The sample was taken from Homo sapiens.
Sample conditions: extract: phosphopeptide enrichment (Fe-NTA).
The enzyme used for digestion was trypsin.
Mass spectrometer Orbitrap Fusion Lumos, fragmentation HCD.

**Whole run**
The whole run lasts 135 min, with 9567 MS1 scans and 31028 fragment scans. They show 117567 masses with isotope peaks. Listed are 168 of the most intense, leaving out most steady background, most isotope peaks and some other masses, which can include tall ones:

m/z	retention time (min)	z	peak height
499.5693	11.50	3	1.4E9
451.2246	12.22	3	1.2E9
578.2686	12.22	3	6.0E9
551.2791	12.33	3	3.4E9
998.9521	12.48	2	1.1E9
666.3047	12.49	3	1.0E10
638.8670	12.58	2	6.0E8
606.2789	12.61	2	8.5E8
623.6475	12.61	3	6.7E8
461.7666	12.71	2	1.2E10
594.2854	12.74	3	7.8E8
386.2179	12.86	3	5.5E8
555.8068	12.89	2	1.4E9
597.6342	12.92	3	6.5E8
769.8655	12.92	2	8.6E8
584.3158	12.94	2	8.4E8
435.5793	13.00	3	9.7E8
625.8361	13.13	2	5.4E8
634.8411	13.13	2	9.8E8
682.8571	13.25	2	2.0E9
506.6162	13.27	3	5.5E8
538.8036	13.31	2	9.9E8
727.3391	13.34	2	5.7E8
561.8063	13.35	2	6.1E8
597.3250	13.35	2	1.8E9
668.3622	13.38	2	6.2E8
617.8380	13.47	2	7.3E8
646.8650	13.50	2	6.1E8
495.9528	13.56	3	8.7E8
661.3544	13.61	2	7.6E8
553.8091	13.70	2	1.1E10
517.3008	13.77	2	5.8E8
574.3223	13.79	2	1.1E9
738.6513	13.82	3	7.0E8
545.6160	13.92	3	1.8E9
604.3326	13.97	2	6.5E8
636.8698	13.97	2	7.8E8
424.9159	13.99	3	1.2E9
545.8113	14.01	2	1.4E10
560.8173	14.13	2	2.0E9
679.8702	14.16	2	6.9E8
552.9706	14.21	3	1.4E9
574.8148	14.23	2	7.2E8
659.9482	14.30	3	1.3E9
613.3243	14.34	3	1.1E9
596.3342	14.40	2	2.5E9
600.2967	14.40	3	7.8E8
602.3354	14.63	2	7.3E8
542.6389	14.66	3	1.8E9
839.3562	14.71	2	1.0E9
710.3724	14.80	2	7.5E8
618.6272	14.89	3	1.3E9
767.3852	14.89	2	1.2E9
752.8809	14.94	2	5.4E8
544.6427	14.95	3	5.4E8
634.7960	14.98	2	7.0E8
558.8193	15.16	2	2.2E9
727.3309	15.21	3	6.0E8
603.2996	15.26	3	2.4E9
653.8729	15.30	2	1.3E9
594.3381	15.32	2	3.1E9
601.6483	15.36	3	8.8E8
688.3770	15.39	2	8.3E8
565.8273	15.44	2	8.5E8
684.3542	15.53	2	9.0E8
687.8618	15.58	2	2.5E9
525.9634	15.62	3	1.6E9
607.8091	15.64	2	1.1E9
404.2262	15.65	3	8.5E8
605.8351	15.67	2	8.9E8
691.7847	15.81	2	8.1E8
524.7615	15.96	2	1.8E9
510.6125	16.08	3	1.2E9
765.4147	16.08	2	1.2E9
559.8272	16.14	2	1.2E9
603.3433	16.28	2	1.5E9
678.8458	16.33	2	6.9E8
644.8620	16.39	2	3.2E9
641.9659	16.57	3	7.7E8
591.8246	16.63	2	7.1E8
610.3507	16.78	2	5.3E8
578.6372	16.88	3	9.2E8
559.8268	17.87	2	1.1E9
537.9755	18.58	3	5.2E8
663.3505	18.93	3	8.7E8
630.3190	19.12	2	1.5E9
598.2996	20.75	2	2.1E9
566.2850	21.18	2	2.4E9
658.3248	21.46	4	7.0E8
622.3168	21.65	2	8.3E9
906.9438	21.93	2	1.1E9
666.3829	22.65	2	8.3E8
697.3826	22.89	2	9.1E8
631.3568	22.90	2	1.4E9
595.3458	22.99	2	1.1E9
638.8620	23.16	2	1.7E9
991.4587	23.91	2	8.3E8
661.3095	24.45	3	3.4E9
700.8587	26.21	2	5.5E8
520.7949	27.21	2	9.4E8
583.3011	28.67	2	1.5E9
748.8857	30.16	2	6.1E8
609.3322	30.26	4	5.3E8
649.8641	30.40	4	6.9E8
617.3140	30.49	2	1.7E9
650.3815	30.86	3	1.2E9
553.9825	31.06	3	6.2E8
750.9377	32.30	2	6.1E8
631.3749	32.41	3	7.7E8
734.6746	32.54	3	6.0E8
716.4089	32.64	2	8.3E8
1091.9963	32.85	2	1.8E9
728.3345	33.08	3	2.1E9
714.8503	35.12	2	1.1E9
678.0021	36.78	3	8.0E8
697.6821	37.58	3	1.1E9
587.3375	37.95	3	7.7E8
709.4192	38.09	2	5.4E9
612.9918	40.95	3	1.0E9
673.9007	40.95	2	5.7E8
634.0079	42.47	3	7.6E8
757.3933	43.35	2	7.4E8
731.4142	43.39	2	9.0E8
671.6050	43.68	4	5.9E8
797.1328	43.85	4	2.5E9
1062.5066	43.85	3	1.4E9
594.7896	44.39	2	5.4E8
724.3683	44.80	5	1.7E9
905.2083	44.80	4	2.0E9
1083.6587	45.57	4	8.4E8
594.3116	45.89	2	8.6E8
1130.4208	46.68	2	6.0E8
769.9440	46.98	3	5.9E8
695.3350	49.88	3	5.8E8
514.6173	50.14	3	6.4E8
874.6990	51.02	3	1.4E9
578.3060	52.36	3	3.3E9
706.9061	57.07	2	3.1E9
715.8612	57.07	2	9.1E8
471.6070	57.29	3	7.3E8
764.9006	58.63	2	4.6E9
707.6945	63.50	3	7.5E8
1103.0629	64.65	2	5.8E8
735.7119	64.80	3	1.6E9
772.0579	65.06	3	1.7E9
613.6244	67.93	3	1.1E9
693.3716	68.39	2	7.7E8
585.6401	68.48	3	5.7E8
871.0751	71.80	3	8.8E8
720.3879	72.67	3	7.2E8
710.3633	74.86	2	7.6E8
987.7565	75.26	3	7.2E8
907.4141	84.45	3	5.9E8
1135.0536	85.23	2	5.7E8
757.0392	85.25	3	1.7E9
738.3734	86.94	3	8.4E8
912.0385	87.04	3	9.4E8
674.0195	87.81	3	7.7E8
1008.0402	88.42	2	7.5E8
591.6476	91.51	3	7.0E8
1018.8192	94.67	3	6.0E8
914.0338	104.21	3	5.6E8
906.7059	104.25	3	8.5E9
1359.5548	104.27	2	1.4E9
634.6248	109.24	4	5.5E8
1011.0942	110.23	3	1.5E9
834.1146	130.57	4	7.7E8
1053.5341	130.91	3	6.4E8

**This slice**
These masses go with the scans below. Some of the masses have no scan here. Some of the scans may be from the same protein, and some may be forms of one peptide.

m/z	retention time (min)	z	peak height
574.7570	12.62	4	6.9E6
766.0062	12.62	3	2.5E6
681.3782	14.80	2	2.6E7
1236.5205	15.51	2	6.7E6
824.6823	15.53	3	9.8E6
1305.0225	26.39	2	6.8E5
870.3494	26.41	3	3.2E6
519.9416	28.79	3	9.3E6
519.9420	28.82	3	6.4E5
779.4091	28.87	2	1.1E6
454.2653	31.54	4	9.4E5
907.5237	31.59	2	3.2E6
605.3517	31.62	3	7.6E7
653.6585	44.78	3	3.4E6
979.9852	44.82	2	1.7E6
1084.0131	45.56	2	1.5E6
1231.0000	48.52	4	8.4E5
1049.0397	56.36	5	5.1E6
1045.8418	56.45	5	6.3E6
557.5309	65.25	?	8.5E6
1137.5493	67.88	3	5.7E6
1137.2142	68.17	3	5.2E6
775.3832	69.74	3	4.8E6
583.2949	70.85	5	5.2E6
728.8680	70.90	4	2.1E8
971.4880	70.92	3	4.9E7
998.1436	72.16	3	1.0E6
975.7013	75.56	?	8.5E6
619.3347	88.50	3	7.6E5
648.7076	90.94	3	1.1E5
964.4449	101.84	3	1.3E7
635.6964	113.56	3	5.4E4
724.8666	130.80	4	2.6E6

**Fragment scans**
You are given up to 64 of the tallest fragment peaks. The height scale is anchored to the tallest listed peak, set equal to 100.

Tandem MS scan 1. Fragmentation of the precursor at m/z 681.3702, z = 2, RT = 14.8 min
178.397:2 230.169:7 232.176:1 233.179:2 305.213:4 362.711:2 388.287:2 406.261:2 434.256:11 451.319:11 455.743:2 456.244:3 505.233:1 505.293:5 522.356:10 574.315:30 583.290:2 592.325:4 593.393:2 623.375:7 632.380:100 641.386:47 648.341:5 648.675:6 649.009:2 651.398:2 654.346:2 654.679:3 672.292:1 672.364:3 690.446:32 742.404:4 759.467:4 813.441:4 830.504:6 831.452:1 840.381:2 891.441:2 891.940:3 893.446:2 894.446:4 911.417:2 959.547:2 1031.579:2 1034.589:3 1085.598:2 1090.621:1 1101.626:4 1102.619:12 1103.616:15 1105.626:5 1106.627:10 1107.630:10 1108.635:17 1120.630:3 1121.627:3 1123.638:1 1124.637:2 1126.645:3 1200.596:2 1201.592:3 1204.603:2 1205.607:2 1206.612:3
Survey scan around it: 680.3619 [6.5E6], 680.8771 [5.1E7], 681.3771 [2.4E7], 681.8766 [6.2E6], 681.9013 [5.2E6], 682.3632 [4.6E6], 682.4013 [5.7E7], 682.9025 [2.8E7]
First choice: [+304.2071]-EAS[+79.9663]PAAK[+304.2071] [confident, 99%]
Protein: E3 ubiquitin-protein ligase RAD18 (RAD18, Q9NS91)
Annotation: 451.319 [y1], 522.356 [y2], 593.393 [y3], 690.446 [y4], 434.256 [b1], 505.293 [b2], 672.292 [b3], 840.381 [b5], 911.417 [b6], 759.467 [y5-H3PO4], 830.504 [y6-H3PO4], 455.743 [y6-H2O²⁺], 574.315 [b3-H3PO4], 742.404 [b5-H3PO4], 813.441 [b6-H3PO4], 406.261 [a1], 632.380 [precursor-H3PO4²⁺], 672.364 [precursor-H2O²⁺], 305.213 [intact tag], 456.244 [y6-H2O²⁺ iso1]

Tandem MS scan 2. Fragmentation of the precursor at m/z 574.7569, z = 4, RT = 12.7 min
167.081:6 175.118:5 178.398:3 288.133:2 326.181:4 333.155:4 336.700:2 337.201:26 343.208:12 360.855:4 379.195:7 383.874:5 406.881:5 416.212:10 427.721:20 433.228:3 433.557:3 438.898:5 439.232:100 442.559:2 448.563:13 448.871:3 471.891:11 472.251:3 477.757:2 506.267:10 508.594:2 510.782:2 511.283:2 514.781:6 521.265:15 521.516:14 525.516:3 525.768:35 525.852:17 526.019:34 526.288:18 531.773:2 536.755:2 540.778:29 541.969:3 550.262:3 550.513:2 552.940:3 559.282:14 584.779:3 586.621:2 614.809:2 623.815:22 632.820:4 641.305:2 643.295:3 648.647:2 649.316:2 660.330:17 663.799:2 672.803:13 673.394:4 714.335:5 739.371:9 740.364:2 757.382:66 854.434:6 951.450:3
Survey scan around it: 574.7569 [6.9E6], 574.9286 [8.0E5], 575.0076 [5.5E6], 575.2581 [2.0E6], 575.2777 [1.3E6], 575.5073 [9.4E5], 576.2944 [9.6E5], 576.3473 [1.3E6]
First choice: [+304.2071]-RPDHSGGS[+79.9663]PS[+79.9663]PPTSEPAR [confident, 99%]
Protein: Smad nuclear-interacting protein 1 (SNIP1, Q8TAD8)
Annotation: 175.118 [y1], 343.208 [y3], 472.251 [y4], 559.282 [y5], 660.330 [y6], 757.382 [y7], 379.195 [y7²⁺], 854.434 [y8], 427.721 [y8²⁺], 673.394 [b3], 337.201 [b3²⁺], 477.757 [b6²⁺], 506.267 [b7²⁺], 326.181 [y3-NH3], 739.371 [y7-H2O], 540.778 [b8-H3PO4²⁺], 672.803 [b10-H3PO4²⁺], 550.262 [precursor-H3PO4⁴⁺], 550.513 [precursor-H3PO4⁴⁺ iso1]

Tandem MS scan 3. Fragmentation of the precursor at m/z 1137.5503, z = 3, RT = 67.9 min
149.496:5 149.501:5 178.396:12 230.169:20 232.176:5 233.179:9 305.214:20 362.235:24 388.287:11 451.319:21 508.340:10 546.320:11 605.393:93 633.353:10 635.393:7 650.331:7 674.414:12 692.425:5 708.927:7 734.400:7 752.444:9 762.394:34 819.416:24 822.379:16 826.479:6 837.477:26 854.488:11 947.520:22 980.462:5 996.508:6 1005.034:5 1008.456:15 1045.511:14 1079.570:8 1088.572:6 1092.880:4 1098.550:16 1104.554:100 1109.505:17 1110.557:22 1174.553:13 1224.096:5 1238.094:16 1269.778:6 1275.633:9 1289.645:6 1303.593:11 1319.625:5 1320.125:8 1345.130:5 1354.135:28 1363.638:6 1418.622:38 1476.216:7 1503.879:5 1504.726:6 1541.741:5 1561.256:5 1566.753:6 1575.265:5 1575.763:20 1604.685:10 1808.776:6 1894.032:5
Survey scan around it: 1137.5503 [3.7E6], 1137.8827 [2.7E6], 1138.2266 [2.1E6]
First choice: [+304.2071]-GPSSEGPEEEDGEGFSFK[+304.2071]YS[+79.9663]PGK[+304.2071] at M+1 [confident, 99%]
Protein: Matrix-remodeling-associated protein 7 (MXRA7, P84157)
Annotation: 451.319 [y1], 508.340 [y2], 605.393 [y3], 996.508 [y12²⁺], 362.235 [b1], 546.320 [b3], 633.353 [b4], 762.394 [b5], 819.416 [b6], 1045.511 [b8], 1174.553 [b9], 1303.593 [b10], 1418.622 [b11], 1604.685 [b13], 1808.776 [b15], 1238.094 [b18²⁺], 1319.625 [b19²⁺], 674.414 [y4-H3PO4], 837.477 [y5-H3PO4], 1269.778 [y6-H3PO4], 635.393 [y6-H3PO4²⁺], 708.927 [y7-H3PO4²⁺], 1503.879 [y8-H3PO4], 752.444 [y8-H3PO4²⁺], 854.488 [y10-H3PO4²⁺], 1894.032 [y12-H3PO4], 947.520 [y12-H3PO4²⁺], 1005.034 [y13-H3PO4²⁺], 1275.633 [y18-H3PO4²⁺], 1354.135 [b20-H3PO4²⁺], 734.400 [a5], 1104.554 [precursor-H3PO4³⁺], 305.214 [intact tag], 1320.125 [b19²⁺ iso1]

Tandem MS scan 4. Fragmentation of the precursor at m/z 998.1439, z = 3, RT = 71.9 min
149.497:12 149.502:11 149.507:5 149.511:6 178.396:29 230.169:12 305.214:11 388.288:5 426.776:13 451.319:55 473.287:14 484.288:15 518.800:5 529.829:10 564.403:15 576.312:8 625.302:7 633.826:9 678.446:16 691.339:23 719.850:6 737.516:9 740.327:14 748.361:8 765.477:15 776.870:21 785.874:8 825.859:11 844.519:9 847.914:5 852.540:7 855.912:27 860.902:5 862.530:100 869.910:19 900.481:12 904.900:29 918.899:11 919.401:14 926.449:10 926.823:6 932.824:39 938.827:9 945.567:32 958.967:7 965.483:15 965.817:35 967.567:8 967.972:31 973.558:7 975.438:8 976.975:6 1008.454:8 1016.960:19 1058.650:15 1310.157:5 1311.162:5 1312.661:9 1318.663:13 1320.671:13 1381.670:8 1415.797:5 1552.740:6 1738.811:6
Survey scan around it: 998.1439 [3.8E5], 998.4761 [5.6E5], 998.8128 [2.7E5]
First choice: [+304.2071]-K[+304.2071]DDS[+79.9663]DDDGGGWIT[+79.9663]PSNIK[+304.2071] [confident, 99%]
Protein: RNA-binding protein NOB1 (NOB1, Q9ULX3)
Annotation: 451.319 [y1], 564.403 [y2], 678.446 [y3], 765.477 [y4], 862.530 [y5], 737.516 [b1], 852.540 [b2], 426.776 [b2²⁺], 967.567 [b3], 484.288 [b3²⁺], 625.302 [b5²⁺], 740.327 [b7²⁺], 825.859 [b10²⁺], 918.899 [b11²⁺], 975.438 [b12²⁺], 844.519 [y5-H2O], 945.567 [y6-H3PO4], 473.287 [y6-H3PO4²⁺], 1058.650 [y7-H3PO4], 529.829 [y7-H3PO4²⁺], 1415.797 [y11-H3PO4], 518.800 [b4-H3PO4²⁺], 576.312 [b5-H3PO4²⁺], 633.826 [b6-H3PO4²⁺], 1381.670 [b7-H3PO4], 691.339 [b7-H3PO4²⁺], 719.850 [b8-H3PO4²⁺], 748.361 [b9-H3PO4²⁺], 1552.740 [b10-H3PO4], 776.870 [b10-H3PO4²⁺], 1738.811 [b11-H3PO4], 869.910 [b11-H3PO4²⁺], 926.449 [b12-H3PO4²⁺], 1016.960 [b13-H3PO4²⁺], 965.483 [precursor-H3PO4³⁺], 305.214 [intact tag], 919.401 [b11²⁺ iso1], 965.817 [precursor-H3PO4³⁺ iso1]

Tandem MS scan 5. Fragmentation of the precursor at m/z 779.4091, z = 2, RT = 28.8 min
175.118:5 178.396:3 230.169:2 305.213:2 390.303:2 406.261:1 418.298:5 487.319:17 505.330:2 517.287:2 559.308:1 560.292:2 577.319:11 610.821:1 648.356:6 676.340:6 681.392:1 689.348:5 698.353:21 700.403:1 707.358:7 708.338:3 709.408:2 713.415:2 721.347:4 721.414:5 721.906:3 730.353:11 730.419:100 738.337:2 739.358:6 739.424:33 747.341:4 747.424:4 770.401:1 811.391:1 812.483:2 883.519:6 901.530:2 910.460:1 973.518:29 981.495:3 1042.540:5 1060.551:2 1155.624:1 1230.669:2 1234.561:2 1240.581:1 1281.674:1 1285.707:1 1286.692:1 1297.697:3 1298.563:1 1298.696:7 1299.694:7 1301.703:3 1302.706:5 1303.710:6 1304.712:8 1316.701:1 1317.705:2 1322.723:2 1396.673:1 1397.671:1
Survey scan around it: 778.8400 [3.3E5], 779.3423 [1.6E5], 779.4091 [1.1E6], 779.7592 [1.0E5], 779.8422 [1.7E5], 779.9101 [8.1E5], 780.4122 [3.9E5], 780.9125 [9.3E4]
First choice: [+304.2071]-LS[+79.9663]PEVAPPAHR [confident, 99%]
Protein: Smad nuclear-interacting protein 1 (SNIP1, Q8TAD8)
Annotation: 175.118 [y1], 577.319 [y5], 648.356 [y6], 747.424 [y7], 973.518 [y9], 418.298 [b1], 811.391 [b4], 910.460 [b5], 981.495 [b6], 560.292 [y5-NH3], 1042.540 [y10-H3PO4], 487.319 [b2-H3PO4], 713.415 [b4-H3PO4], 812.483 [b5-H3PO4], 883.519 [b6-H3PO4], 390.303 [a1], 730.419 [precursor-H3PO4²⁺], 770.401 [precursor-H2O²⁺], 305.213 [intact tag]

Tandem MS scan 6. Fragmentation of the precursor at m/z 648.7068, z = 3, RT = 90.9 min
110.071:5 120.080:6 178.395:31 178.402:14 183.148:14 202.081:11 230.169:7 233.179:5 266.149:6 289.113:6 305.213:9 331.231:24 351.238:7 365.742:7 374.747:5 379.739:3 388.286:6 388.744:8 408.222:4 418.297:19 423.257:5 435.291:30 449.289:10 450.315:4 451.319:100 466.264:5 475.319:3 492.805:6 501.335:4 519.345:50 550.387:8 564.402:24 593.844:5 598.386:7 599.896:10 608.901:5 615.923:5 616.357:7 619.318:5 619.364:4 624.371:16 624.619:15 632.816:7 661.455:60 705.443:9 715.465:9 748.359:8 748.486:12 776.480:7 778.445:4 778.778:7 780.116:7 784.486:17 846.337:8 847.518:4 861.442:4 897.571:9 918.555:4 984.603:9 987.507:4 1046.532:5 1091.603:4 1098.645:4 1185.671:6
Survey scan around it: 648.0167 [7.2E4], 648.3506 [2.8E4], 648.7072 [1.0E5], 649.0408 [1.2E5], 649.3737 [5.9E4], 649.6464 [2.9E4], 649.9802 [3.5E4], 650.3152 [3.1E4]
First choice: [+304.2071]-LTPVS[+79.9663]LSNSPIK[+304.2071] [confident, 98%]
Protein: Transcriptional regulator ATRX (ATRX, P46100)
Annotation: 451.319 [y1], 564.402 [y2], 661.455 [y3], 331.231 [y3²⁺], 748.486 [y4], 374.747 [y4²⁺], 418.297 [b1], 519.345 [b2], 715.465 [b4], 365.742 [y4-H2O²⁺], 423.257 [y5-NH3²⁺], 501.335 [b2-H2O], 598.386 [b3-H2O], 784.486 [b5-H3PO4], 897.571 [b6-H3PO4], 984.603 [b7-H3PO4], 1098.645 [b8-H3PO4], 1185.671 [b9-H3PO4], 202.081 [internal-SN], 289.113 [internal-SNS], 305.213 [intact tag]

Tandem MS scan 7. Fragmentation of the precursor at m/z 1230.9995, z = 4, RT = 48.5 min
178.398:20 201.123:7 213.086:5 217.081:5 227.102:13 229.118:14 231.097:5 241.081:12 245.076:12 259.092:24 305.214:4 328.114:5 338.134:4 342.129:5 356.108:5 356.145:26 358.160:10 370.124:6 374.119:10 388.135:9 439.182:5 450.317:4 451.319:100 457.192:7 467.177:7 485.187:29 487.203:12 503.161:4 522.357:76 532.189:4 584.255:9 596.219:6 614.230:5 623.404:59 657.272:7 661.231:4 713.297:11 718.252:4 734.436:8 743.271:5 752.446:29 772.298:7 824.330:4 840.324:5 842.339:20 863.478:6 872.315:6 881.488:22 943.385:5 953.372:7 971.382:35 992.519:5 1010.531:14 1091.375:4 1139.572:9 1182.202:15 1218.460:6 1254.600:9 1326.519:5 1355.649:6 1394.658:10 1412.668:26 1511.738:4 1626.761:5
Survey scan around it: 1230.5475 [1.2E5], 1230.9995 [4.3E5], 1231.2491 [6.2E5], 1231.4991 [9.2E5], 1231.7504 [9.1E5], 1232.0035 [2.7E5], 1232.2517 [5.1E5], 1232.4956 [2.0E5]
First choice: VEEEPEEEPEETAEDTTEDTEQDEDEEMDVGTDEEEETAK[+304.2071] [confident, 99%]
Protein: Endoplasmin (HSP90B1, P14625)
Annotation: 451.319 [y1], 522.357 [y2], 623.404 [y3], 752.446 [y4], 881.488 [y5], 1010.531 [y6], 1139.572 [y7], 1254.600 [y8], 1355.649 [y9], 1412.668 [y10], 1511.738 [y11], 1626.761 [y12], 229.118 [b2], 358.160 [b3], 487.203 [b4], 584.255 [b5], 713.297 [b6], 842.339 [b7], 971.382 [b8], 1326.519 [b11], 734.436 [y4-H2O], 863.478 [y5-H2O], 992.519 [y6-H2O], 1394.658 [y10-H2O], 824.330 [b7-H2O], 953.372 [b8-H2O], 201.123 [a2], 943.385 [a8], 213.086 [internal-ET-H2O], 217.081 [internal-DT], 227.102 [internal-EP], 231.097 [internal-ET], 241.081 [internal-EE-H2O], 245.076 [internal-ED], 259.092 [internal-EE], 338.134 [internal-EEP-H2O], 356.108 [internal-EDE-H2O], 356.145 [internal-EEP], 370.124 [internal-EEE-H2O], 374.119 [internal-EDE], 388.135 [internal-EEE], 457.192 [internal-PEET], 485.187 [internal-EEEP], 503.161 [internal-EDEE], 657.272 [internal-PEETAE], 305.214 [intact tag]

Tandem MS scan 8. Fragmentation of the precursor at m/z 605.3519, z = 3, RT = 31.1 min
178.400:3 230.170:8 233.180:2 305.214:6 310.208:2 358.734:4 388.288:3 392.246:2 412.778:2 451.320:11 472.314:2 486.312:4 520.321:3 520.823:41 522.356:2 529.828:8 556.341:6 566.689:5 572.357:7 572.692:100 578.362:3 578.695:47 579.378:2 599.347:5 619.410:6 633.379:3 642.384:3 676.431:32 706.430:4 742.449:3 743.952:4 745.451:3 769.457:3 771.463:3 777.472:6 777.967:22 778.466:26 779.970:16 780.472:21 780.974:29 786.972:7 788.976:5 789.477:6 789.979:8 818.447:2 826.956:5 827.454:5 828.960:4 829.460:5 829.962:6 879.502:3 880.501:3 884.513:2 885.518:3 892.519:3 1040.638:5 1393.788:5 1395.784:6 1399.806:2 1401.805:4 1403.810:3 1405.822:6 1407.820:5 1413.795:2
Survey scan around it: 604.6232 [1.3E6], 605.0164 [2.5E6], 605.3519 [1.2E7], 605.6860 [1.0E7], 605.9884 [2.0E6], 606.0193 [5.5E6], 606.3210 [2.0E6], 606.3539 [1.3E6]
First choice: [+304.2071]-SK[+304.2071]FS[+79.9663]PQK[+304.2071] [confident, 99%]
Protein: E3 ubiquitin-protein ligase RAD18 (RAD18, Q9NS91)
Annotation: 451.320 [y1], 579.378 [y2], 676.431 [y3], 392.246 [b1], 412.778 [b2²⁺], 486.312 [b3²⁺], 745.451 [y4-H3PO4], 892.519 [y5-H3PO4], 1040.638 [b4-H3PO4], 520.823 [b4-H3PO4²⁺], 633.379 [b6-H3PO4²⁺], 572.692 [precursor-H3PO4³⁺], 599.347 [precursor-H2O³⁺], 305.214 [intact tag]

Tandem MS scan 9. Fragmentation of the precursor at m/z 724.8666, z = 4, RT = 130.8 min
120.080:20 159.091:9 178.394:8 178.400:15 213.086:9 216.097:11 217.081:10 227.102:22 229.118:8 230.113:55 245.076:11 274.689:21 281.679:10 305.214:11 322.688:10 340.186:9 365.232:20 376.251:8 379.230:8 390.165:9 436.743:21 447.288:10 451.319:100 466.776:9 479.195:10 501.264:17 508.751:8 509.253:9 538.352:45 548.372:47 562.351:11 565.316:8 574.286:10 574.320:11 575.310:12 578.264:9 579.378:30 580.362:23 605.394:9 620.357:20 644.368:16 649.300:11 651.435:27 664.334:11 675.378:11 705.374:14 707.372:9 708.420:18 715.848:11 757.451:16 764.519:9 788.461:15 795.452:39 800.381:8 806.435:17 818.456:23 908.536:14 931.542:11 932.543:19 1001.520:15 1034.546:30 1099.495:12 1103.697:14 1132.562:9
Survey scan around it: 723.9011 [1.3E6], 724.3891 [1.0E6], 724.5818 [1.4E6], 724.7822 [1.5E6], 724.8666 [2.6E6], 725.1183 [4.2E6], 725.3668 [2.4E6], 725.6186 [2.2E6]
First choice: [+304.2071]-AAQS[+79.9663]LDEMSQTITDLLSEQK[+304.2071] [confident, 99%]
Protein: RB1-inducible coiled-coil protein 1 (RB1CC1, Q8TDY2)
Annotation: 451.319 [y1], 579.378 [y2], 708.420 [y3], 795.452 [y4], 908.536 [y5], 376.251 [b1], 447.288 [b2], 1099.495 [b7], 562.351 [y2-NH3], 281.679 [y2-NH3²⁺], 644.368 [b4-H3PO4], 757.451 [b5-H3PO4], 1001.520 [b7-H3PO4], 1132.562 [b8-H3PO4], 305.214 [intact tag]

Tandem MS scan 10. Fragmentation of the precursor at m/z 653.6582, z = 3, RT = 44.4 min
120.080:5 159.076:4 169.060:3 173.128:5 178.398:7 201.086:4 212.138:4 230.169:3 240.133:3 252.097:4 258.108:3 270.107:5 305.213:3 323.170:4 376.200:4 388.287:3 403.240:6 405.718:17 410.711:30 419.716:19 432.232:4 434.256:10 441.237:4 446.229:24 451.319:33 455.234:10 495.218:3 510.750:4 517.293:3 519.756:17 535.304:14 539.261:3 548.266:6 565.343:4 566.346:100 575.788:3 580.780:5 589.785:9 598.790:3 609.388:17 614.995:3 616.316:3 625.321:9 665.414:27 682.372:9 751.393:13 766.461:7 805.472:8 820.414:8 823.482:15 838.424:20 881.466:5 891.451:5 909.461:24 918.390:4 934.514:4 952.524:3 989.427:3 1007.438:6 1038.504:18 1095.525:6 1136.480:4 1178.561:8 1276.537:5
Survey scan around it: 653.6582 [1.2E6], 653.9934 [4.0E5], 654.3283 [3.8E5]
First choice: [+304.2071]-ETFS[+79.9663]SAEGTVDK[+304.2071] [confident, 98%]
Protein: Transcriptional regulator ATRX (ATRX, P46100)
Annotation: 451.319 [y1], 566.346 [y2], 665.414 [y3], 766.461 [y4], 823.482 [y5], 952.524 [y6], 434.256 [b1], 535.304 [b2], 682.372 [b3], 1007.438 [b6], 1136.480 [b7], 805.472 [y5-H2O], 403.240 [y5-H2O²⁺], 934.514 [y6-H2O], 517.293 [b2-H2O], 751.393 [b4-H3PO4], 838.424 [b5-H3PO4], 918.390 [b5-H2O], 909.461 [b6-H3PO4], 989.427 [b6-H2O], 1038.504 [b7-H3PO4], 1095.525 [b8-H3PO4], 1276.537 [b9-H2O], 159.076 [internal-SA], 201.086 [internal-AE], 258.108 [internal-AEG], 120.080 [Imm-F], 305.213 [intact tag]

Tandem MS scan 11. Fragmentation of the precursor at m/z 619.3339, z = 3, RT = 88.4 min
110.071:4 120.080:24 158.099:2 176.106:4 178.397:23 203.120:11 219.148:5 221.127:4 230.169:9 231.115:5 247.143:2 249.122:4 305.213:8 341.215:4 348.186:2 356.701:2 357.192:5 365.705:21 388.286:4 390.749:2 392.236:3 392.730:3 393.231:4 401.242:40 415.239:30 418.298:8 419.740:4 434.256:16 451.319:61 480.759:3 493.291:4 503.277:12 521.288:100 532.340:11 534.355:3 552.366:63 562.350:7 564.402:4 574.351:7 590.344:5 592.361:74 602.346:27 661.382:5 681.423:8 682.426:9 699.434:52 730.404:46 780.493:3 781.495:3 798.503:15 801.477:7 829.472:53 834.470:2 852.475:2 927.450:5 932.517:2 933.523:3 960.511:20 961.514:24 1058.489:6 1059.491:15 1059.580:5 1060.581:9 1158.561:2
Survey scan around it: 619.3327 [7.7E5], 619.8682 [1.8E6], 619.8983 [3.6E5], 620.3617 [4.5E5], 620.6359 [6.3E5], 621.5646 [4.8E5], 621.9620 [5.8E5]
First choice: [+304.2071]-LNES[+79.9663]VMVFTK[+304.2071] [confident, 99%]
Protein: E3 ubiquitin-protein ligase RAD18 (RAD18, Q9NS91)
Annotation: 451.319 [y1], 552.366 [y2], 699.434 [y3], 798.503 [y4], 418.298 [b1], 532.340 [b2], 661.382 [b3], 927.450 [b5], 1058.489 [b6], 534.355 [y2-H2O], 681.423 [y3-H2O], 341.215 [y3-H2O²⁺], 780.493 [y4-H2O], 390.749 [y4-H2O²⁺], 730.404 [b4-H3PO4], 829.472 [b5-H3PO4], 960.511 [b6-H3PO4], 1059.580 [b7-H3PO4], 203.120 [internal-VM-CO], 219.148 [internal-VF-CO], 221.127 [internal-FT-CO], 231.115 [internal-VM], 247.143 [internal-VF], 249.122 [internal-FT], 120.080 [Imm-F], 305.213 [intact tag], 961.514 [b6-H3PO4 iso1]

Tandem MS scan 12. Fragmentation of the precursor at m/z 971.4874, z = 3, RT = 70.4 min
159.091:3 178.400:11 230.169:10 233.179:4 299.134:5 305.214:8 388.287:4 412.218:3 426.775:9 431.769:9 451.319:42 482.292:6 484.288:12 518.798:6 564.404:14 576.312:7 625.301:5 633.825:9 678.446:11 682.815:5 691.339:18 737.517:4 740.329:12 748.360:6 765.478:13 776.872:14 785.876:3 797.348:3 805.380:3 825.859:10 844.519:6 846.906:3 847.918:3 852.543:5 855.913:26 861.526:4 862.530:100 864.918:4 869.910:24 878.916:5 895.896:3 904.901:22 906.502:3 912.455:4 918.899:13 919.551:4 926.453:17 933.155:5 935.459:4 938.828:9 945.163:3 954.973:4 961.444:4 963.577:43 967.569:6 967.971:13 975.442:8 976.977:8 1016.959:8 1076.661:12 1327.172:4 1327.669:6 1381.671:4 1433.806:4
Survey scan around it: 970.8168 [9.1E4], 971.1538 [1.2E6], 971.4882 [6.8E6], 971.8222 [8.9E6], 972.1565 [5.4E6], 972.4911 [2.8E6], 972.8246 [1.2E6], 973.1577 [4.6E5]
Compared with scan 4, this peptide measures about 79.97 Da lighter. Shared peaks include that scan's b10²⁺, b11²⁺, b12²⁺, y1, y2, y3, y4 and y5.
First choice: [+304.2071]-K[+304.2071]DDS[+79.9663]DDDGGGWITPSNIK[+304.2071] [confident, 99%]
Protein: RNA-binding protein NOB1 (NOB1, Q9ULX3)
Annotation: 451.319 [y1], 564.404 [y2], 678.446 [y3], 765.478 [y4], 862.530 [y5], 431.769 [y5²⁺], 963.577 [y6], 482.292 [y6²⁺], 1076.661 [y7], 1433.806 [y11], 737.517 [b1], 852.543 [b2], 426.775 [b2²⁺], 967.569 [b3], 484.288 [b3²⁺], 625.301 [b5²⁺], 682.815 [b6²⁺], 740.329 [b7²⁺], 797.348 [b9²⁺], 825.859 [b10²⁺], 918.899 [b11²⁺], 975.442 [b12²⁺], 844.519 [y5-H2O], 518.798 [b4-H3PO4²⁺], 576.312 [b5-H3PO4²⁺], 633.825 [b6-H3PO4²⁺], 1381.671 [b7-H3PO4], 691.339 [b7-H3PO4²⁺], 748.360 [b9-H3PO4²⁺], 776.872 [b10-H3PO4²⁺], 869.910 [b11-H3PO4²⁺], 926.453 [b12-H3PO4²⁺], 976.977 [b13-H3PO4²⁺], 1016.959 [b13-H2O²⁺], 938.828 [precursor-H3PO4³⁺], 299.134 [internal-PSN], 412.218 [internal-PSNI], 159.091 [Imm-W], 305.214 [intact tag]

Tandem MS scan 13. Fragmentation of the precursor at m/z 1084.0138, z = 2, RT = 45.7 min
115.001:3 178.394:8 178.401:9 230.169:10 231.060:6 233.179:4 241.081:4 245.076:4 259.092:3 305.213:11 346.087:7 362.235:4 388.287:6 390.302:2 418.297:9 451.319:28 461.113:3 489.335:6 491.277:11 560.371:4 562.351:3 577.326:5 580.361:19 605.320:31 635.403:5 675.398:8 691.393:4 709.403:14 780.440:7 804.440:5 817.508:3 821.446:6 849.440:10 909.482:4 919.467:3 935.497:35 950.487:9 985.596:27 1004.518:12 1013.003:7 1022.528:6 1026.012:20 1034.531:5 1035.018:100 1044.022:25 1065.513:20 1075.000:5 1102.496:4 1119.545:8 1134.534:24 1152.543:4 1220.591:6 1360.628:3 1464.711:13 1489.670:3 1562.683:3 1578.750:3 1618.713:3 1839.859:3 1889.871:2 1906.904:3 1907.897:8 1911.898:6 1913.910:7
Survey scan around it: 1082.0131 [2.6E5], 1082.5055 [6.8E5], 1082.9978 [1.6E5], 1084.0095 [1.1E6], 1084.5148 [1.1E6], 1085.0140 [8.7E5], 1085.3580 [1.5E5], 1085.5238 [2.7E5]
First choice: [+304.2071]-GENPFTDS[+79.9663]PEEEK[+304.2071] [probable, 90%]
Protein: A-kinase anchor protein 8-like (AKAP8L, Q9ULX6)
Annotation: 451.319 [y1], 580.361 [y2], 709.403 [y3], 935.497 [y5], 1102.496 [y6], 1562.683 [y10], 362.235 [b1], 491.277 [b2], 605.320 [b3], 849.440 [b5], 950.487 [b6], 1065.513 [b7], 562.351 [y2-H2O], 691.393 [y3-H2O], 1004.518 [y6-H3PO4], 1119.545 [y7-H3PO4], 1220.591 [y8-H3PO4], 1464.711 [y10-H3PO4], 1578.750 [y11-H3PO4], 1134.534 [b8-H3PO4], 1360.628 [b10-H3PO4], 1489.670 [b11-H3PO4], 1618.713 [b12-H3PO4], 577.326 [a3], 821.446 [a5], 1035.018 [precursor-H3PO4²⁺], 1075.000 [precursor-H2O²⁺], 241.081 [internal-EE-H2O], 259.092 [internal-EE], 305.213 [intact tag]

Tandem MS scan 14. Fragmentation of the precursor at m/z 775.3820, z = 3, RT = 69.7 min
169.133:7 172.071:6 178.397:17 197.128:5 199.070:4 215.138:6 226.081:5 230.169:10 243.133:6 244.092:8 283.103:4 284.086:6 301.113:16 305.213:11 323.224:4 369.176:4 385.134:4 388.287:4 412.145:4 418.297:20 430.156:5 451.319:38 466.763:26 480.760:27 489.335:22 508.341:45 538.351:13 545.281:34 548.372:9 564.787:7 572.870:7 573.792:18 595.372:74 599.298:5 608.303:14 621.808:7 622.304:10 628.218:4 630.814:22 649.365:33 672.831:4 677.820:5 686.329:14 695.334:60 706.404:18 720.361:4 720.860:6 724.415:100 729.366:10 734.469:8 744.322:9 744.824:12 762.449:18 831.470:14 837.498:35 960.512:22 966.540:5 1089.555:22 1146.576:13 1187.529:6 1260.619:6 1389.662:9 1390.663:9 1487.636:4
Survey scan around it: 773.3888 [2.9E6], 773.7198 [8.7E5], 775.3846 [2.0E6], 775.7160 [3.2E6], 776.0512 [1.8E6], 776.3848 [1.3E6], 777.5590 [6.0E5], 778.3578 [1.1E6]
First choice: [+304.2071]-LAC[+57.0215]LS[+79.9663]EEGNEIESGK[+304.2071] [confident, 99%]
Protein: Exosome complex exonuclease RRP44 (DIS3, Q9Y2L1)
Annotation: 451.319 [y1], 508.341 [y2], 595.372 [y3], 724.415 [y4], 837.498 [y5], 966.540 [y6], 418.297 [b1], 489.335 [b2], 649.365 [b3], 762.449 [b4], 1187.529 [b7], 1487.636 [b10], 706.404 [y4-H2O], 831.470 [b5-H3PO4], 960.512 [b6-H3PO4], 1089.555 [b7-H3PO4], 1146.576 [b8-H3PO4], 1260.619 [b9-H3PO4], 1389.662 [b10-H3PO4], 172.071 [internal-GN], 215.138 [internal-EI-CO], 226.081 [internal-NE-H2O], 243.133 [internal-EI], 244.092 [internal-NE], 283.103 [internal-EGN-H2O], 301.113 [internal-EGN], 430.156 [internal-EEGN], 305.213 [intact tag], 1390.663 [b10-H3PO4 iso1]

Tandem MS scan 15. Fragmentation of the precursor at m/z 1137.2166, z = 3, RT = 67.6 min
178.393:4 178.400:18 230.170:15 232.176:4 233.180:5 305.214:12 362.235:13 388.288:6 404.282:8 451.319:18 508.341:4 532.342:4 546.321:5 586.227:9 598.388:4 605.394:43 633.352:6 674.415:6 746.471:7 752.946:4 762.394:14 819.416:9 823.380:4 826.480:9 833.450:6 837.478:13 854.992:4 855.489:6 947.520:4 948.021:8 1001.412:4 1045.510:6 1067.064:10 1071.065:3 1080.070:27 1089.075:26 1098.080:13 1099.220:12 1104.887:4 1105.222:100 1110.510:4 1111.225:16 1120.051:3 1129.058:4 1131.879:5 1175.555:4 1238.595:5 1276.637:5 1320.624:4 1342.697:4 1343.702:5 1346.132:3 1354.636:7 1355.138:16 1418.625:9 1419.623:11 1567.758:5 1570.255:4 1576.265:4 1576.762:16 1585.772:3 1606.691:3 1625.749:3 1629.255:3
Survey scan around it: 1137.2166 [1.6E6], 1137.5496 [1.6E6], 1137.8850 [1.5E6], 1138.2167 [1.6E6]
First choice: [+304.2071]-GPSSEGPEEEDGEGFSFK[+304.2071]YS[+79.9663]PGK[+304.2071] [probable, 85%]; [+304.2071]-GPSSEGPEEEDGEGFS[+79.9663]FK[+304.2071]YSPGK[+304.2071] [unlikely, 10%]
Protein: Matrix-remodeling-associated protein 7 (MXRA7, P84157)
Annotation, assuming the first: 451.319 [y1], 508.341 [y2], 605.394 [y3], 362.235 [b1], 546.321 [b3], 633.352 [b4], 762.394 [b5], 819.416 [b6], 1045.510 [b8], 1418.625 [b11], 674.415 [y4-H3PO4], 837.478 [y5-H3PO4], 947.520 [y12-H3PO4²⁺], 305.214 [intact tag], 1419.623 [b11 iso1]

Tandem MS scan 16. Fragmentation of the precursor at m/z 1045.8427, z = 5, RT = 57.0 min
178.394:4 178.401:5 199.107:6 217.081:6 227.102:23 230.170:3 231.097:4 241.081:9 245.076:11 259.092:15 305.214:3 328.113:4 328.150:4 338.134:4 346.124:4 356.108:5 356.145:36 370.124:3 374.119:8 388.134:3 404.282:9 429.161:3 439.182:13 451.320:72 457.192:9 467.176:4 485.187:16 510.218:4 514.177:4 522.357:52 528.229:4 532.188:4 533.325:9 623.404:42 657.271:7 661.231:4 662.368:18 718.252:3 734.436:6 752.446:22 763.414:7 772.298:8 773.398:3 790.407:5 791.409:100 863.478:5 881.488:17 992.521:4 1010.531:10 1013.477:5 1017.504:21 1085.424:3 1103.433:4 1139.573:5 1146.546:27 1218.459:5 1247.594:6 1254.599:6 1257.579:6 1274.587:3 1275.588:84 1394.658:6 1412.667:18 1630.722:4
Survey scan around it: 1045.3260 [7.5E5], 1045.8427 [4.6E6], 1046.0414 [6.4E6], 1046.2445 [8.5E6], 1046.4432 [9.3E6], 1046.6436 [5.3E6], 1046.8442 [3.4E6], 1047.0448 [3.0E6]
Against scan 7, the neutral mass is about 304.21 Da heavier. The peaks in common include scan 7's y2, y3, y4, y5, y6, y7, y8 and y10. Moved by the same mass: that scan's b2 to 533.325, b3 to 662.368, b4 to 791.409, b6 to 1017.504, b7 to 1146.546.
First choice: [+304.2071]-VEEEPEEEPEETAEDTTEDTEQDEDEEMDVGTDEEEETAK[+304.2071] [probable, 90%]
Protein: Endoplasmin (HSP90B1, P14625)
Annotation: 451.320 [y1], 522.357 [y2], 623.404 [y3], 752.446 [y4], 881.488 [y5], 1010.531 [y6], 1139.573 [y7], 1254.599 [y8], 1412.667 [y10], 404.282 [b1], 533.325 [b2], 662.368 [b3], 791.409 [b4], 1017.504 [b6], 1146.546 [b7], 1275.588 [b8], 1630.722 [b11], 734.436 [y4-H2O], 863.478 [y5-H2O], 992.521 [y6-H2O], 1394.658 [y10-H2O], 773.398 [b4-H2O], 1257.579 [b8-H2O], 763.414 [a4], 1247.594 [a8], 199.107 [internal-EP-CO], 217.081 [internal-DT], 227.102 [internal-EP], 231.097 [internal-ET], 241.081 [internal-EE-H2O], 245.076 [internal-ED], 259.092 [internal-EE], 328.113 [internal-EDT-H2O], 338.134 [internal-EEP-H2O], 346.124 [internal-EDT], 356.108 [internal-EDE-H2O], 356.145 [internal-EEP], 370.124 [internal-EEE-H2O], 374.119 [internal-EDE], 388.134 [internal-EEE], 457.192 [internal-PEET], 485.187 [internal-EEEP], 528.229 [internal-PEETA], 657.271 [internal-PEETAE], 305.214 [intact tag]

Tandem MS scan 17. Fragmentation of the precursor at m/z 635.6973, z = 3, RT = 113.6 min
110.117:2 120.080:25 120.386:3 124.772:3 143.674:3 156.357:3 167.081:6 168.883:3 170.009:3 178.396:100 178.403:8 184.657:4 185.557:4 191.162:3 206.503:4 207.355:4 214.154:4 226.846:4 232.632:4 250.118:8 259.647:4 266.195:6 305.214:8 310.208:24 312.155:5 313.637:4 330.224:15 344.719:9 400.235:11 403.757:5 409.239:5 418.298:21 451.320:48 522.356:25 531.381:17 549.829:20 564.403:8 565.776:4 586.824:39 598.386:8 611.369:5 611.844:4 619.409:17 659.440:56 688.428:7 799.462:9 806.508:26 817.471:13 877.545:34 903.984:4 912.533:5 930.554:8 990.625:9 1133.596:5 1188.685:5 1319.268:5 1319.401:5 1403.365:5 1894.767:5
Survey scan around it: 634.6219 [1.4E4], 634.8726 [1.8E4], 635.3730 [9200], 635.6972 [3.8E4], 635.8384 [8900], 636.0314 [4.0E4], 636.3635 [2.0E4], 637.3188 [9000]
First choice: [+304.2071]-LLQFALES[+79.9663]PAK[+304.2071] [confident, 99%]
Protein: E3 ubiquitin-protein ligase RAD18 (RAD18, Q9NS91)
Annotation: 451.320 [y1], 522.356 [y2], 619.409 [y3], 310.208 [y3²⁺], 418.298 [b1], 531.381 [b2], 659.440 [b3], 806.508 [b4], 877.545 [b5], 990.625 [b6], 688.428 [y4-H3PO4], 344.719 [y4-H3PO4²⁺], 817.471 [y5-H3PO4], 409.239 [y5-H3PO4²⁺], 930.554 [y6-H3PO4], 1188.685 [b8-H3PO4], 120.080 [Imm-F], 305.214 [intact tag]

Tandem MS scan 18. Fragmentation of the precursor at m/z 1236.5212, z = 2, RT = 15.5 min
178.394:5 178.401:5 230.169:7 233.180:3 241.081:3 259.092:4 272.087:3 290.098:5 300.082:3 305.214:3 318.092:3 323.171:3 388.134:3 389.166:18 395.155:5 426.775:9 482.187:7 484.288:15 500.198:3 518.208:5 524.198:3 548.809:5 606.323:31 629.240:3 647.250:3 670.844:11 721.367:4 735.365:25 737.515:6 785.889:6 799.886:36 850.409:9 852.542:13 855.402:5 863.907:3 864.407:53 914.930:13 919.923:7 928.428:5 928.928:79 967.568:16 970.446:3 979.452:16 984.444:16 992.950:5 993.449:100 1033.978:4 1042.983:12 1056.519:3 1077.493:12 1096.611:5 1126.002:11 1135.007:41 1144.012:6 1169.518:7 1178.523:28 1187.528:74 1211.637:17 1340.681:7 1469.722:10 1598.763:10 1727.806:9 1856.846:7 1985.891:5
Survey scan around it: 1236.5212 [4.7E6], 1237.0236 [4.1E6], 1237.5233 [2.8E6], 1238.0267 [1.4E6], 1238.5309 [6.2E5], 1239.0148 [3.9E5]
First choice: [+304.2071]-K[+304.2071]DDEDEEEEEEVS[+79.9663]DS [probable, 90%]; [+304.2071]-K[+304.2071]DDEDEEEEEEVSDS[+79.9663] [unlikely, 10%]
Protein: Smad nuclear-interacting protein 1 (SNIP1, Q8TAD8)
Annotation, assuming the first: 737.515 [b1], 852.542 [b2], 967.568 [b3], 1096.611 [b4], 1211.637 [b5], 1340.681 [b6], 1469.722 [b7], 735.365 [b7²⁺], 1598.763 [b8], 799.886 [b8²⁺], 1727.806 [b9], 864.407 [b9²⁺], 1856.846 [b10], 928.928 [b10²⁺], 1985.891 [b11], 993.449 [b11²⁺], 1042.983 [b12²⁺], 290.098 [y3-H3PO4], 389.166 [y4-H3PO4], 518.208 [y5-H3PO4], 647.250 [y6-H3PO4], 855.402 [b9-H2O²⁺], 919.923 [b10-H2O²⁺], 984.444 [b11-H2O²⁺], 1033.978 [b12-H2O²⁺], 1077.493 [b13-H3PO4²⁺], 1135.007 [b14-H3PO4²⁺], 1187.528 [precursor-H3PO4²⁺], 241.081 [internal-EE-H2O], 259.092 [internal-EE], 388.134 [internal-EEE], 305.214 [intact tag]

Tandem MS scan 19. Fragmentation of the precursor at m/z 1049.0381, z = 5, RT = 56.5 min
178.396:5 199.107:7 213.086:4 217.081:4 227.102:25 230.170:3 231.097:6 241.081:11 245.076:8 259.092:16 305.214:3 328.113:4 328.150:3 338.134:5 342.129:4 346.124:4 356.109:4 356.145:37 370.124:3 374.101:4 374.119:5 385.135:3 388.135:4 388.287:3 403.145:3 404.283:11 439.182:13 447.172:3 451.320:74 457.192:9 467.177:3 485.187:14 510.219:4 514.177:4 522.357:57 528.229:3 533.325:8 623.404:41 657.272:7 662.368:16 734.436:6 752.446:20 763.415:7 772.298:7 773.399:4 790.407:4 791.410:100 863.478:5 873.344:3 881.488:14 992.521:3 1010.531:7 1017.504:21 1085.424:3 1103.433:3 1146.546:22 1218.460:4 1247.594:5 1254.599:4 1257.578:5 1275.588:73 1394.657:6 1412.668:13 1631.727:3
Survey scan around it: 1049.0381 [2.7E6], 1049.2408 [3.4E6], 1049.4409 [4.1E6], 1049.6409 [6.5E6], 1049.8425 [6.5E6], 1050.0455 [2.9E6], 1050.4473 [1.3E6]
Relative to scan 16, this peptide measures about 15.98 Da heavier. The peaks in common include scan 16's y1, y2, y3, y4, y5, y6, y8 and y10.
First choice: [+304.2071]-VEEEPEEEPEETAEDTTEDTEQDEDEEM[+15.9949]DVGTDEEEETAK[+304.2071] [probable, 90%]
Protein: Endoplasmin (HSP90B1, P14625)
Annotation: 451.320 [y1], 522.357 [y2], 623.404 [y3], 752.446 [y4], 881.488 [y5], 1010.531 [y6], 1254.599 [y8], 1412.668 [y10], 404.283 [b1], 533.325 [b2], 662.368 [b3], 791.410 [b4], 1017.504 [b6], 1146.546 [b7], 1275.588 [b8], 734.436 [y4-H2O], 863.478 [y5-H2O], 992.521 [y6-H2O], 1394.657 [y10-H2O], 773.399 [b4-H2O], 1257.578 [b8-H2O], 763.415 [a4], 1247.594 [a8], 199.107 [internal-EP-CO], 213.086 [internal-ET-H2O], 217.081 [internal-DT], 227.102 [internal-EP], 231.097 [internal-ET], 241.081 [internal-EE-H2O], 245.076 [internal-ED], 259.092 [internal-EE], 328.113 [internal-EDT-H2O], 338.134 [internal-EEP-H2O], 346.124 [internal-EDT], 356.109 [internal-EDE-H2O], 356.145 [internal-EEP], 370.124 [internal-EEE-H2O], 374.119 [internal-EDE], 388.135 [internal-EEE], 403.145 [internal-GTDE], 447.172 [internal-EDTT], 457.192 [internal-PEET], 485.187 [internal-EEEP], 528.229 [internal-PEETA], 657.272 [internal-PEETAE], 305.214 [intact tag]

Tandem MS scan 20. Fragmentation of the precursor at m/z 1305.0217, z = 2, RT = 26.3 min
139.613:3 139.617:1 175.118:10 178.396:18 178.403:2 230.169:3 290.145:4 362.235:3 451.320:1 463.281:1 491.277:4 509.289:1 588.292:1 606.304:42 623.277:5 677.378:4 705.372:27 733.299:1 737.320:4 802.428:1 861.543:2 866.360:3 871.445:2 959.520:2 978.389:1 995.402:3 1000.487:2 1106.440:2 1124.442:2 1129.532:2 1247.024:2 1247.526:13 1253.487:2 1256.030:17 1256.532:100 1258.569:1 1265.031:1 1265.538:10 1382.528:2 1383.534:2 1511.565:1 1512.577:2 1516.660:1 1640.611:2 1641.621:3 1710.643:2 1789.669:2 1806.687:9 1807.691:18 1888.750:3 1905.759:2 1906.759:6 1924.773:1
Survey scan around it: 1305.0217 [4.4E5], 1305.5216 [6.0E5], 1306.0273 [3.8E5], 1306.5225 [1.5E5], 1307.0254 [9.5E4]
First choice: [+304.2071]-GEDVPS[+79.9663]EEEEEEENGFEDR [confident, 99%]
Protein: RNA-binding protein NOB1 (NOB1, Q9ULX3)
Annotation: 175.118 [y1], 290.145 [y2], 623.277 [y5], 737.320 [y6], 866.360 [y7], 995.402 [y8], 1124.442 [y9], 1253.487 [y10], 1382.528 [y11], 1511.565 [y12], 1640.611 [y13], 362.235 [b1], 491.277 [b2], 606.304 [b3], 705.372 [b4], 802.428 [b5], 1106.440 [y9-H2O], 1806.687 [y15-H3PO4], 1905.759 [y16-H3PO4], 588.292 [b3-H2O], 871.445 [b6-H3PO4], 1000.487 [b7-H3PO4], 1129.532 [b8-H3PO4], 1258.569 [b9-H3PO4], 1516.660 [b11-H3PO4], 463.281 [a2], 677.378 [a4], 1256.030 [precursor-H3PO4²⁺], 1383.534 [y11 iso1], 1512.577 [y12 iso1], 1641.621 [y13 iso1], 1807.691 [y15-H3PO4 iso1]

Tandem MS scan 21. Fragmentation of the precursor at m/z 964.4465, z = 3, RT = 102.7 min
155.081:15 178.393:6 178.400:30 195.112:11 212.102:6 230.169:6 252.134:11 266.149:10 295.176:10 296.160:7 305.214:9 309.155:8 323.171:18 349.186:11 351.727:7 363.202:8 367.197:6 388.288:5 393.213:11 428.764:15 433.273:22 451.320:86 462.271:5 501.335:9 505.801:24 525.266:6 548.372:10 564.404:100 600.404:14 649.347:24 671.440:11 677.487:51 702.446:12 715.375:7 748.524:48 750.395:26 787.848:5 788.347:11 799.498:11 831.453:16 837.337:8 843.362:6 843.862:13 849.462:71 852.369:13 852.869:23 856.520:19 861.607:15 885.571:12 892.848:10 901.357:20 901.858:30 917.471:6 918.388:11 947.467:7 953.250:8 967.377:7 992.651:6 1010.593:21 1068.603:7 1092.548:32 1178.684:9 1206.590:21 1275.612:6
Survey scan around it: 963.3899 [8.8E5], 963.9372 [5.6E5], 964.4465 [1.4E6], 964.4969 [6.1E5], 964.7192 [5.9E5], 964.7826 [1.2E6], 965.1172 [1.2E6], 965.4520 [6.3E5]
First choice: [+304.2071]-QSETVDQNS[+79.9663]DS[+79.9663]DEMLAILK[+304.2071] [confident, 99%]
Protein: Transcriptional regulator ATRX (ATRX, P46100)
Annotation: 451.320 [y1], 564.404 [y2], 677.487 [y3], 748.524 [y4], 861.607 [y5], 992.651 [y6], 433.273 [b1], 649.347 [b3], 750.395 [b4], 849.462 [b5], 1092.548 [b7], 1206.590 [b8], 831.453 [b5-H2O], 947.467 [b6-NH3], 1275.612 [b9-H3PO4], 305.214 [intact tag]

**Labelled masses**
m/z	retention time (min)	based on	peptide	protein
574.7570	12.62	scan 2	[+304.2071]-RPDHSGGS[+79.9663]PS[+79.9663]PPTSEPAR	SNIP1
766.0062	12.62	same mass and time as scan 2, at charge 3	[+304.2071]-RPDHSGGS[+79.9663]PS[+79.9663]PPTSEPAR	SNIP1
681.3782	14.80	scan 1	[+304.2071]-EAS[+79.9663]PAAK[+304.2071]	RAD18
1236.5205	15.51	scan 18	[+304.2071]-K[+304.2071]DDEDEEEEEEVS[+79.9663]DS (site uncertain)	SNIP1
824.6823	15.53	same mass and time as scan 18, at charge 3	[+304.2071]-K[+304.2071]DDEDEEEEEEVS[+79.9663]DS (site uncertain)	SNIP1
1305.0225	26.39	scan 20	[+304.2071]-GEDVPS[+79.9663]EEEEEEENGFEDR	NOB1
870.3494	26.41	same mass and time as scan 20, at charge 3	[+304.2071]-GEDVPS[+79.9663]EEEEEEENGFEDR	NOB1
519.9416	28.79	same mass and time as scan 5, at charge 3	[+304.2071]-LS[+79.9663]PEVAPPAHR	SNIP1
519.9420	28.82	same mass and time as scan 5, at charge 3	[+304.2071]-LS[+79.9663]PEVAPPAHR	SNIP1
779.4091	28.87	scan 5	[+304.2071]-LS[+79.9663]PEVAPPAHR	SNIP1
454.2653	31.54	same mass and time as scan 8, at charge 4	[+304.2071]-SK[+304.2071]FS[+79.9663]PQK[+304.2071]	RAD18
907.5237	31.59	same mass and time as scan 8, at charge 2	[+304.2071]-SK[+304.2071]FS[+79.9663]PQK[+304.2071]	RAD18
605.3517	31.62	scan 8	[+304.2071]-SK[+304.2071]FS[+79.9663]PQK[+304.2071]	RAD18
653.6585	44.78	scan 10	[+304.2071]-ETFS[+79.9663]SAEGTVDK[+304.2071]	ATRX
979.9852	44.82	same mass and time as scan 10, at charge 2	[+304.2071]-ETFS[+79.9663]SAEGTVDK[+304.2071]	ATRX
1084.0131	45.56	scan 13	[+304.2071]-GENPFTDS[+79.9663]PEEEK[+304.2071]	AKAP8L
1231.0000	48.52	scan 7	VEEEPEEEPEETAEDTTEDTEQDEDEEMDVGTDEEEETAK[+304.2071]	HSP90B1
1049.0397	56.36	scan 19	[+304.2071]-VEEEPEEEPEETAEDTTEDTEQDEDEEM[+15.9949]DVGTDEEEETAK[+304.2071]	HSP90B1
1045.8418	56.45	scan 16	[+304.2071]-VEEEPEEEPEETAEDTTEDTEQDEDEEMDVGTDEEEETAK[+304.2071]	HSP90B1
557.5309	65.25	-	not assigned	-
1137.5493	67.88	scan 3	[+304.2071]-GPSSEGPEEEDGEGFSFK[+304.2071]YS[+79.9663]PGK[+304.2071] at M+1	MXRA7
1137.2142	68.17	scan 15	[+304.2071]-GPSSEGPEEEDGEGFSFK[+304.2071]YS[+79.9663]PGK[+304.2071] (site uncertain)	MXRA7
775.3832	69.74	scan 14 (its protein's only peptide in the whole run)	[+304.2071]-LAC[+57.0215]LS[+79.9663]EEGNEIESGK[+304.2071]	DIS3 (rests on one peptide)
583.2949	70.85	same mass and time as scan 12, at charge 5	[+304.2071]-K[+304.2071]DDS[+79.9663]DDDGGGWITPSNIK[+304.2071]	NOB1
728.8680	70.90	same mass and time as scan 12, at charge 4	[+304.2071]-K[+304.2071]DDS[+79.9663]DDDGGGWITPSNIK[+304.2071]	NOB1
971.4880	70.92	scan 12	[+304.2071]-K[+304.2071]DDS[+79.9663]DDDGGGWITPSNIK[+304.2071]	NOB1
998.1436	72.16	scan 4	[+304.2071]-K[+304.2071]DDS[+79.9663]DDDGGGWIT[+79.9663]PSNIK[+304.2071]	NOB1
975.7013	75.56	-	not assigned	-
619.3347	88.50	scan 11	[+304.2071]-LNES[+79.9663]VMVFTK[+304.2071]	RAD18
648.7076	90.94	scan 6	[+304.2071]-LTPVS[+79.9663]LSNSPIK[+304.2071]	ATRX
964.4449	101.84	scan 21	[+304.2071]-QSETVDQNS[+79.9663]DS[+79.9663]DEMLAILK[+304.2071]	ATRX
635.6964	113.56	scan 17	[+304.2071]-LLQFALES[+79.9663]PAK[+304.2071]	RAD18
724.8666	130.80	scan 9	[+304.2071]-AAQS[+79.9663]LDEMSQTITDLLSEQK[+304.2071]	RB1CC1

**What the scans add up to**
- Scans 1, 8, 11 and 17: 4 peptides of E3 ubiquitin-protein ligase RAD18 (RAD18, Q9NS91). These scans cover residues 92-102, 155-168 and 319-328 of its 495 residues.
- Scans 2, 5 and 18: 3 peptides of Smad nuclear-interacting protein 1 (SNIP1, Q8TAD8). These scans cover residues 34-62 and 382-396 of its 396 residues.
- Scans 4, 12 and 20: 2 peptides of RNA-binding protein NOB1 (NOB1, Q9ULX3). These scans cover residues 179-215 of its 412 residues.
- Scans 6, 10 and 21: 3 peptides of Transcriptional regulator ATRX (ATRX, P46100). These scans cover residues 590-601, 721-739 and 886-897 of its 2492 residues.